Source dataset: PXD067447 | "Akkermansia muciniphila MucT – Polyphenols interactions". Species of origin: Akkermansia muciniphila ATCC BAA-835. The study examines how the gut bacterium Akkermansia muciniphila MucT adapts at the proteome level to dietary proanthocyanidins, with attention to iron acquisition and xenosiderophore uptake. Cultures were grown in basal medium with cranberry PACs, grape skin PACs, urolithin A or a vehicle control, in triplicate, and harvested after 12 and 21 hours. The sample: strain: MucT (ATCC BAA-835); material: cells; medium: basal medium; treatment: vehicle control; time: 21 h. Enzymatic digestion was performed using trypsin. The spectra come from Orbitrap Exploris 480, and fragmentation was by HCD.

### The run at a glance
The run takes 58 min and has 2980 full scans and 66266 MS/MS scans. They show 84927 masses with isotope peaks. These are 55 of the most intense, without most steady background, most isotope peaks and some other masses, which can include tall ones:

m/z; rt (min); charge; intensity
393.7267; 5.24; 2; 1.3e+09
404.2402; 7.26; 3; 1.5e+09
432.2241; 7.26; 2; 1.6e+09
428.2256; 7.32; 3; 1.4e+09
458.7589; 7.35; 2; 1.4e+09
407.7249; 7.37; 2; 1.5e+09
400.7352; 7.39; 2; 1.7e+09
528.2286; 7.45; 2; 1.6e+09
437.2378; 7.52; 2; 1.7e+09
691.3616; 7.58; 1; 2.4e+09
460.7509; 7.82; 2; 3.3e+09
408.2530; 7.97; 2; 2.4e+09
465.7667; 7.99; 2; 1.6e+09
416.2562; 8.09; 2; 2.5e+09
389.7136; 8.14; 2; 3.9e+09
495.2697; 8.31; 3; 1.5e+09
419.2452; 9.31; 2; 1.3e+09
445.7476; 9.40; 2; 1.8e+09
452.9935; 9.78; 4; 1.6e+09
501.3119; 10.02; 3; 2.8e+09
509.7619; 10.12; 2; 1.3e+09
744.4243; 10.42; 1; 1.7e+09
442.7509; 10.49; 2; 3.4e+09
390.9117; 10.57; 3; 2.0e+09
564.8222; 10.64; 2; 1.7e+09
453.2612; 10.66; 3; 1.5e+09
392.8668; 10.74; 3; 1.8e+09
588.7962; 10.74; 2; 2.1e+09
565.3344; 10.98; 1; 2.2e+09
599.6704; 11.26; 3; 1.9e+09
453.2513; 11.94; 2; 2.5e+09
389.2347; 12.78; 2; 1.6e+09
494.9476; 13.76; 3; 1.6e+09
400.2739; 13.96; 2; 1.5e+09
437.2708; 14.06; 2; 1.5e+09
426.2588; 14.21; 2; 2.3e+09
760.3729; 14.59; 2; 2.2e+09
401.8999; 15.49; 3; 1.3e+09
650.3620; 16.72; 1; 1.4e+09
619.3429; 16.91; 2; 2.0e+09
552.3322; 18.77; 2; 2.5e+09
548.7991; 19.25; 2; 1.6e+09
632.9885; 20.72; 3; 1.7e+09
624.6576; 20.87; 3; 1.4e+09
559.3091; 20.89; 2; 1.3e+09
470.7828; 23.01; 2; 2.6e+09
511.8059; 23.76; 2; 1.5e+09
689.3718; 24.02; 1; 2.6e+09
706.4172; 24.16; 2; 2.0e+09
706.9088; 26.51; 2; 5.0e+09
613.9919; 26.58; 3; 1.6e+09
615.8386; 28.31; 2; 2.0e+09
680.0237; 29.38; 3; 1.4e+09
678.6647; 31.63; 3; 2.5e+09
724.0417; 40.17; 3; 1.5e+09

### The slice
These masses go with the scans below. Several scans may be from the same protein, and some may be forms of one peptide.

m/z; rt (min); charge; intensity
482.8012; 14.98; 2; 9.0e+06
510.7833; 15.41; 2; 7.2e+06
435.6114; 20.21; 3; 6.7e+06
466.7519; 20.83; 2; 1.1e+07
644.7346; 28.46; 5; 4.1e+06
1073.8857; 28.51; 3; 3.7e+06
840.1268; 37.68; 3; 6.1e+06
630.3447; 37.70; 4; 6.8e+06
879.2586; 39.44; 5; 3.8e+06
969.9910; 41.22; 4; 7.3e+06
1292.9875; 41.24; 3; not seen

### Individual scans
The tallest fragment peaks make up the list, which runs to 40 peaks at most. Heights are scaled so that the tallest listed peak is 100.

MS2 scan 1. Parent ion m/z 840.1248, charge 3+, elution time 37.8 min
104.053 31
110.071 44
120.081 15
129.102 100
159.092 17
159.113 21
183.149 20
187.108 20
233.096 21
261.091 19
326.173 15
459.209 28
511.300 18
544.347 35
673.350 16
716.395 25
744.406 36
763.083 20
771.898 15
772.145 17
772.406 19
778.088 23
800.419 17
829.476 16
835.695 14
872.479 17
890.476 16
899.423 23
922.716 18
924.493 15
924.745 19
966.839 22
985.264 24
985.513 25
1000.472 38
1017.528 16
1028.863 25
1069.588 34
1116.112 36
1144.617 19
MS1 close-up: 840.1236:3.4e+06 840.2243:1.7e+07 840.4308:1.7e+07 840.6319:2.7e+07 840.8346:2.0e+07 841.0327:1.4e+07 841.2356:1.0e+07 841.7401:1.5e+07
Ions assigned:
| m/z | ion |
|---|---|
| 872.479 | y16++ |
| 1116.112 | y20++ |
| 744.406 | y20+++ |
| 778.088 | y21+++ |
| 187.108 | b2 |
| 129.102 | y1-H2O |
| 985.513 | b9-NH3 |
| 159.113 | a2 |
Best candidate: SVTPNYLLNLLKSRGESGEALEK, probability 60%
Source protein: HNH Cas9-type domain-containing protein (Amuc_2010, B2UP49), if the peptide is right
Likely co-fragmented peptide: KTGNILVEVDPKYFRPAEVEQLLGDPTKAK, 4+, precursor 839.71. Ions: y5 544.347, y7 716.395, y8 829.476, b10 1069.588

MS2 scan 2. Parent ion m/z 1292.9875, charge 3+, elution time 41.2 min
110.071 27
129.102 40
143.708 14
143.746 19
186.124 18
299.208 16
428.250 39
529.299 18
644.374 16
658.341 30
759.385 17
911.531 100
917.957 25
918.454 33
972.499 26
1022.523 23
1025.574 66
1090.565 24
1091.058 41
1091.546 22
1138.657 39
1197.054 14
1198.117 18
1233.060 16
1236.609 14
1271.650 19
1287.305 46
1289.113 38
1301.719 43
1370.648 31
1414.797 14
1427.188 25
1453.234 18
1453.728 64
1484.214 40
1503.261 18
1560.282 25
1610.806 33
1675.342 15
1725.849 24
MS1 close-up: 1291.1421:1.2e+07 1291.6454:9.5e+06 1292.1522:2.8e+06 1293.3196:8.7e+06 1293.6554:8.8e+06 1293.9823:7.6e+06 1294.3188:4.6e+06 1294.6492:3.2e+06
Ions assigned:
| m/z | ion |
|---|---|
| 644.374 | y5 |
| 911.531 | y8 |
| 1025.574 | y9 |
| 1138.657 | y10 |
| 1301.719 | y11 |
| 1414.797 | y12 |
| 1453.234 | y25++ |
| 299.208 | b3 |
| 428.250 | b4 |
| 529.299 | b5 |
| 658.341 | b6 |
| 759.385 | b7 |
| 972.499 | b9 |
| 917.957 | b16++ |
| 1287.305 | precursor-NH3+++ |
| 186.124 | GK internal |
| 110.071 | imm. H |
| 918.454 | b16++ isotope |
Best candidate: LGKETETNVSNYFTLHPDSEEALYLNPAVEVLQR, probability 90%
Source protein: HNH Cas9-type domain-containing protein (Amuc_2010, B2UP49)

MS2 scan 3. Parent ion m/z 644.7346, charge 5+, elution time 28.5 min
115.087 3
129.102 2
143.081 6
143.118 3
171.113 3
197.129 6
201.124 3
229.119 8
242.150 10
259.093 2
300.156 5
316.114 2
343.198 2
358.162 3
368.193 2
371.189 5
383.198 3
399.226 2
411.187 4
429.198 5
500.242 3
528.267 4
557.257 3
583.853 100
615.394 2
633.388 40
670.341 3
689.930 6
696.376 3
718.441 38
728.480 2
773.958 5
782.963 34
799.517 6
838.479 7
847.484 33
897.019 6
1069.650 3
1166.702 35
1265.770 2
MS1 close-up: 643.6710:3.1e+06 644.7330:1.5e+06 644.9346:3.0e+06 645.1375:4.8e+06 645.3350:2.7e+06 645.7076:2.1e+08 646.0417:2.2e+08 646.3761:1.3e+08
Ions assigned:
| m/z | ion |
|---|---|
| 696.376 | y12++ |
Best candidate: ELKLEEGKADAPMEVSTPAYKNLNTAFPR, probability 60%
Source protein: HNH Cas9-type domain-containing protein (Amuc_2010, B2UP49), if the peptide is right

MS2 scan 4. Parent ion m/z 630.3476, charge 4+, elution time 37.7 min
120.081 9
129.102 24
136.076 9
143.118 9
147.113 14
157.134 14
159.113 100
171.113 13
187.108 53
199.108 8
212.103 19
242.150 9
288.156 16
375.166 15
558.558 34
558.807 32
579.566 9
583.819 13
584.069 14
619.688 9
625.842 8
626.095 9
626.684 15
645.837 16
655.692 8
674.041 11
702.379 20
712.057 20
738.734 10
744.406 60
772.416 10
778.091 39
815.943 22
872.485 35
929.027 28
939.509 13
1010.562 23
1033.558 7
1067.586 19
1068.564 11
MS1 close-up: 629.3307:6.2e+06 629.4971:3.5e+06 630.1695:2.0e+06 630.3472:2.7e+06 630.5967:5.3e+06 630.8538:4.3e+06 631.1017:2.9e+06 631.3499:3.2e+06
Ions assigned:
| m/z | ion |
|---|---|
| 147.113 | y1 |
| 645.837 | y12++ |
| 702.379 | y13++ |
| 815.943 | y15++ |
| 872.485 | y16++ |
| 929.027 | y17++ |
| 619.688 | y17+++ |
| 1010.562 | y18++ |
| 674.041 | y18+++ |
| 1067.586 | y19++ |
| 712.057 | y19+++ |
| 744.406 | y20+++ |
| 558.558 | y20++++ |
| 778.091 | y21+++ |
| 583.819 | y21++++ |
| 187.108 | b2 |
| 288.156 | b3 |
| 129.102 | y1-H2O |
| 159.113 | a2 |
| 625.842 | precursor-H2O++++ |
| 171.113 | TP-CO internal |
| 199.108 | TP internal |
| 212.103 | PN internal |
| 375.166 | PNY internal |
| 136.076 | imm. Y |
| 558.807 | y20++++ isotope |
| 584.069 | y21++++ isotope |
| 626.095 | precursor-H2O++++ isotope |
Best candidate: SVTPNYLLNLLKSRGESGEALEK, probability 90%
Source protein: HNH Cas9-type domain-containing protein (Amuc_2010, B2UP49)

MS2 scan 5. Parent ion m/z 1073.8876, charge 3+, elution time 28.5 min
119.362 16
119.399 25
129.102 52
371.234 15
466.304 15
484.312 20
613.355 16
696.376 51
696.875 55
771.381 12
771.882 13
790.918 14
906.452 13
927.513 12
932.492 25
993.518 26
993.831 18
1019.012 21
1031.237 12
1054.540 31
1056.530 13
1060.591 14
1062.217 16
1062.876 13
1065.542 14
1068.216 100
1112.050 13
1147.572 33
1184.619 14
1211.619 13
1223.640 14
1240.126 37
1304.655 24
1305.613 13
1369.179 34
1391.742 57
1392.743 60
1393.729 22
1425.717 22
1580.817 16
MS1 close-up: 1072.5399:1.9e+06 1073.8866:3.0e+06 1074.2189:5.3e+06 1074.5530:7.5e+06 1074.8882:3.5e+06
Ions assigned:
| m/z | ion |
|---|---|
| 932.492 | y8 |
| 1060.591 | y9 |
| 1223.640 | y10 |
| 1391.742 | y12 |
| 696.376 | y12++ |
| 371.234 | b3 |
| 484.312 | b4 |
| 613.355 | b5 |
| 927.513 | b8 |
| 1184.619 | b11 |
| 771.381 | b14++ |
| 466.304 | b4-H2O |
| 1068.216 | precursor-NH3+++ |
| 696.875 | y12++ isotope |
| 771.882 | b14++ isotope |
| 1392.743 | y12 isotope |
Best candidate: ELKLEEGKADAPMEVSTPAYKNLNTAFPR, probability 90%
Source protein: HNH Cas9-type domain-containing protein (Amuc_2010, B2UP49)

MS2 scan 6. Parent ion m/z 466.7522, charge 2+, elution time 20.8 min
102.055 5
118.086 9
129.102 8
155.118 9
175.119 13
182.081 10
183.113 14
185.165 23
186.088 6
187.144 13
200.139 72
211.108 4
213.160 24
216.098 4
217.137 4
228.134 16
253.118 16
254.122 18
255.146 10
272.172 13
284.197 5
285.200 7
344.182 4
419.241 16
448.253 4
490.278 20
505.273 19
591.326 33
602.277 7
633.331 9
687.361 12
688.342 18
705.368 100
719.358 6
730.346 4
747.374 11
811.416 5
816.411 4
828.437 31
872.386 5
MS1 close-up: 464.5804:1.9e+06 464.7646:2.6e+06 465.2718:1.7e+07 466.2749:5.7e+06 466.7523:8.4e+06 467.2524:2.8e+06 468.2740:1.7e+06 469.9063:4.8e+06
Ions assigned:
| m/z | ion |
|---|---|
| 175.119 | y1 |
| 272.172 | y2 |
| 419.241 | y3 |
| 490.278 | y4 |
| 591.326 | y5 |
| 705.368 | y6 |
| 228.134 | b2 |
| 255.146 | y2-NH3 |
| 687.361 | y6-H2O |
| 688.342 | y6-NH3 |
| 344.182 | y6-H2O++ |
| 211.108 | b2-NH3 |
| 200.139 | a2 |
| 216.098 | NT internal |
Best candidate: NLNTAFPR, probability 99%
Source protein: HNH Cas9-type domain-containing protein (Amuc_2010, B2UP49)

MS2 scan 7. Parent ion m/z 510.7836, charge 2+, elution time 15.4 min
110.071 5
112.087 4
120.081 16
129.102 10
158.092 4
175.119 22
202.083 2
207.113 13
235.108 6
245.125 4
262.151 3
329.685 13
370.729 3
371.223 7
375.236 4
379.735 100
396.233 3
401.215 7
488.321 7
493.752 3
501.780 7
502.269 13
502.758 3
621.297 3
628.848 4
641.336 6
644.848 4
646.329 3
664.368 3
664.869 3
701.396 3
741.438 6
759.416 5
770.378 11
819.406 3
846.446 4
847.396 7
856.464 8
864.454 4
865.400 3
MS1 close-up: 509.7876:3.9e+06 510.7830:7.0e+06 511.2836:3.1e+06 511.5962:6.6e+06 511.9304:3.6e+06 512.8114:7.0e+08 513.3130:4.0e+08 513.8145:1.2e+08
Ions assigned:
| m/z | ion |
|---|---|
| 175.119 | y1 |
| 262.151 | y2 |
| 375.236 | y3 |
| 488.321 | y4 |
| 379.735 | y6++ |
| 646.329 | b5 |
| 759.416 | b6 |
| 846.446 | b7 |
| 158.092 | y1-NH3 |
| 245.125 | y2-NH3 |
| 741.438 | y6-NH3 |
| 370.729 | y6-H2O++ |
| 371.223 | y6-NH3++ |
| 856.464 | y7-NH3 |
| 235.108 | a2 |
| 501.780 | precursor-H2O++ |
| 502.269 | precursor-NH3++ |
| 112.087 | imm. R-NH3 |
| 120.081 | imm. F |
Best candidate: FDNRIISR, probability 99%
Source protein: HNH Cas9-type domain-containing protein (Amuc_2010, B2UP49)

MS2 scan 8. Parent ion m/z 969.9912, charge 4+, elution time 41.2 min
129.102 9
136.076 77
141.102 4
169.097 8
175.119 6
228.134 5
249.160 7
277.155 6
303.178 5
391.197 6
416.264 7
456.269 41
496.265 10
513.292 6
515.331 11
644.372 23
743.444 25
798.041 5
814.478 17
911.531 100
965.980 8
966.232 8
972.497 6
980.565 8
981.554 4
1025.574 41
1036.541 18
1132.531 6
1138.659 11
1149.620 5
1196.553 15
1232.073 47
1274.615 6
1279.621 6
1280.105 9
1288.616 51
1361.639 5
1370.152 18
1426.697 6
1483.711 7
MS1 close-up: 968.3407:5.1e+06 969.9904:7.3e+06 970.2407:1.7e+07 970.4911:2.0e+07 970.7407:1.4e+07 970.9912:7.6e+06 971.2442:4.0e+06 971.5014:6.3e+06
The same neutral mass as scan 2, at another charge and at about the same time. Recurring here: scan 2's b9, y5, y8, y9 and y10.
Ions assigned:
| m/z | ion |
|---|---|
| 175.119 | y1 |
| 303.178 | y2 |
| 416.264 | y3 |
| 515.331 | y4 |
| 644.372 | y5 |
| 743.444 | y6 |
| 814.478 | y7 |
| 911.531 | y8 |
| 456.269 | y8++ |
| 1025.574 | y9 |
| 513.292 | y9++ |
| 1138.659 | y10 |
| 972.497 | b9 |
| 1483.711 | b13 |
| 1196.553 | b21++ |
| 798.041 | b21+++ |
| 1232.073 | b22++ |
| 1288.616 | b23++ |
| 1370.152 | b24++ |
| 1426.697 | b25++ |
| 141.102 | b3-H2O++ |
| 1279.621 | b23-H2O++ |
| 1280.105 | b23-NH3++ |
| 1361.639 | b24-NH3++ |
| 169.097 | PA internal |
| 228.134 | LN internal |
| 249.160 | LY-CO internal |
| 277.155 | LY internal |
| 391.197 | YLN internal |
| 136.076 | imm. Y |
Best candidate: LGKETETNVSNYFTLHPDSEEALYLNPAVEVLQR, probability 90%
Source protein: HNH Cas9-type domain-containing protein (Amuc_2010, B2UP49)

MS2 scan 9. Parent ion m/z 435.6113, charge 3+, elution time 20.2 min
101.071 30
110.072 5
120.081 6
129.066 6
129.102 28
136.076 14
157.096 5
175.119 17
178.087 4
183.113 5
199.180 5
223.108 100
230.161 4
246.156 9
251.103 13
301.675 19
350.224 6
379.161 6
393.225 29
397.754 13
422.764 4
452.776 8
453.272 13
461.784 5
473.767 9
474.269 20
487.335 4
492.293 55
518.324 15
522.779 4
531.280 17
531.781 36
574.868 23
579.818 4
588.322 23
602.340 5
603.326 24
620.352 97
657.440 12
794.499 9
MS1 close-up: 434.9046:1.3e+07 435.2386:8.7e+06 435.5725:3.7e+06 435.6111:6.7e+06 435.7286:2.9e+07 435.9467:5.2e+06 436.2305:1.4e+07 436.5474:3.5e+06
Ions assigned:
| m/z | ion |
|---|---|
| 175.119 | y1 |
| 246.156 | y2 |
| 487.335 | y4 |
| 657.440 | y6 |
| 794.499 | y7 |
| 397.754 | y7++ |
| 461.784 | y8++ |
| 518.324 | y9++ |
| 574.868 | y10++ |
| 157.096 | b2 |
| 453.272 | y8-NH3++ |
| 129.102 | a2 |
| 101.071 | imm. Q |
| 110.072 | imm. H |
Best candidate: GVLLQHGIKLAR, probability 99%
Source protein: HNH Cas9-type domain-containing protein (Amuc_2010, B2UP49)
Likely co-fragmented peptide: SYQVFAR, 2+, precursor 435.73. Ions: b2 251.103, b3 379.161, y3 393.225, y4 492.293, y5 620.352

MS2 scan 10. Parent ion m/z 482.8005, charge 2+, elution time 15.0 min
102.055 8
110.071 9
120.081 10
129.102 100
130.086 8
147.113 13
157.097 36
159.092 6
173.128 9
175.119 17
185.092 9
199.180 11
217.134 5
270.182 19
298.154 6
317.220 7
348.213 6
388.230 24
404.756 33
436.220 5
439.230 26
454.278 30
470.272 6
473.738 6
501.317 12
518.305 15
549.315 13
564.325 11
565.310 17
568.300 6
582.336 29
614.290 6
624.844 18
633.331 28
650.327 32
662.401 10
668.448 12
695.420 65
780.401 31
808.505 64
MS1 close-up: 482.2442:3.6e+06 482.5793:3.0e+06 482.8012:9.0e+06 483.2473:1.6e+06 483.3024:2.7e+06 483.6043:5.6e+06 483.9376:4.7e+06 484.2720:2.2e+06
Relative to scan 9, this peptide measures about 340.23 Da lighter. The peaks in common include that scan's b2. Shifted by that mass, divided by the ion's charge: scan 9's y4 to 147.113 (y1 here), y6 to 317.220 (y3 here), y7 to 454.278 (y4 here), y9++ to 348.213 (y6++ here), y10++ to 404.756 (y7++ here).
Ions assigned:
| m/z | ion |
|---|---|
| 147.113 | y1 |
| 317.220 | y3 |
| 454.278 | y4 |
| 582.336 | y5 |
| 695.420 | y6 |
| 348.213 | y6++ |
| 808.505 | y7 |
| 404.756 | y7++ |
| 157.097 | b2 |
| 270.182 | b3 |
| 130.086 | y1-NH3 |
| 565.310 | y5-NH3 |
| 129.102 | a2 |
| 110.071 | imm. H |
Best candidate: GVLLQHGIK, probability 99%
Source protein: HNH Cas9-type domain-containing protein (Amuc_2010, B2UP49)

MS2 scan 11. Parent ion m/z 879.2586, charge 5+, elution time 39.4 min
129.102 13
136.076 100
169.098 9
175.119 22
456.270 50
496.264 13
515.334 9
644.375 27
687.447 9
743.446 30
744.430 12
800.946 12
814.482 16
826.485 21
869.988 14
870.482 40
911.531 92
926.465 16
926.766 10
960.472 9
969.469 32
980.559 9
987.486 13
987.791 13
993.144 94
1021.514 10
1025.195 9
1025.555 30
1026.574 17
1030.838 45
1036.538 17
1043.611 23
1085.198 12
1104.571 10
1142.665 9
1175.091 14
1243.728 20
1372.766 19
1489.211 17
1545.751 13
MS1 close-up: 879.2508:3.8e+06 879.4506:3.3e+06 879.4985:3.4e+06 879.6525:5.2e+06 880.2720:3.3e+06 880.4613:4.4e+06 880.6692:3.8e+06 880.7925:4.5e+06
Ions assigned:
| m/z | ion |
|---|---|
| 175.119 | y1 |
| 515.334 | y4 |
| 644.375 | y5 |
| 743.446 | y6 |
| 814.482 | y7 |
| 911.531 | y8 |
| 456.270 | y8++ |
| 1025.555 | y9 |
| 496.264 | b14+++ |
| 1175.091 | b21++ |
| 926.465 | b25+++ |
| 969.469 | b26+++ |
| 1489.211 | b27++ |
| 993.144 | b27+++ |
| 1545.751 | b28++ |
| 1030.838 | b28+++ |
| 1085.198 | b29+++ |
| 1026.574 | b10-NH3 |
| 169.098 | PA internal |
| 136.076 | imm. Y |
Best candidate: AISSRLGKETETNVSNYFTLHPDSEEALYLNPAVEVLQR picked at isotope +1, probability 50% or AISSRLGKETETNVSNYFTLHPDSEEALYLN(deam)PAVEVLQR, probability 40%
Source protein: HNH Cas9-type domain-containing protein (Amuc_2010, B2UP49)

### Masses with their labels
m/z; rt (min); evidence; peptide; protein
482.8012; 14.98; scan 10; GVLLQHGIK; HNH Cas9-type domain-containing protein (B2UP49)
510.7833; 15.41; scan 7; FDNRIISR; HNH Cas9-type domain-containing protein (B2UP49)
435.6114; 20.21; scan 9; GVLLQHGIKLAR; HNH Cas9-type domain-containing protein (B2UP49)
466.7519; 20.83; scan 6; NLNTAFPR; HNH Cas9-type domain-containing protein (B2UP49)
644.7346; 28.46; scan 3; ELKLEEGKADAPMEVSTPAYKNLNTAFPR (uncertain); HNH Cas9-type domain-containing protein (B2UP49), if the peptide is right
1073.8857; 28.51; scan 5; ELKLEEGKADAPMEVSTPAYKNLNTAFPR; HNH Cas9-type domain-containing protein (B2UP49)
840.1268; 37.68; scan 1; SVTPNYLLNLLKSRGESGEALEK (uncertain); HNH Cas9-type domain-containing protein (B2UP49), if the peptide is right
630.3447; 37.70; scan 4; SVTPNYLLNLLKSRGESGEALEK; HNH Cas9-type domain-containing protein (B2UP49)
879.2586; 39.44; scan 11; AISSRLGKETETNVSNYFTLHPDSEEALYLNPAVEVLQR picked at isotope +1 (uncertain); HNH Cas9-type domain-containing protein (B2UP49)
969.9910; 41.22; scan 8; LGKETETNVSNYFTLHPDSEEALYLNPAVEVLQR; HNH Cas9-type domain-containing protein (B2UP49)
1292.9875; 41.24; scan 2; LGKETETNVSNYFTLHPDSEEALYLNPAVEVLQR; HNH Cas9-type domain-containing protein (B2UP49)

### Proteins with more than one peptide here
- Scans 2, 4, 5, 6, 7, 8, 9, 10 and 11: 8 peptides of HNH Cas9-type domain-containing protein (Amuc_2010, B2UP49). These scans cover residues 171-199, 240-251, 266-273, 358-396 and 420-442 of its 1101 residues. Scans 1 and 3 may belong here too.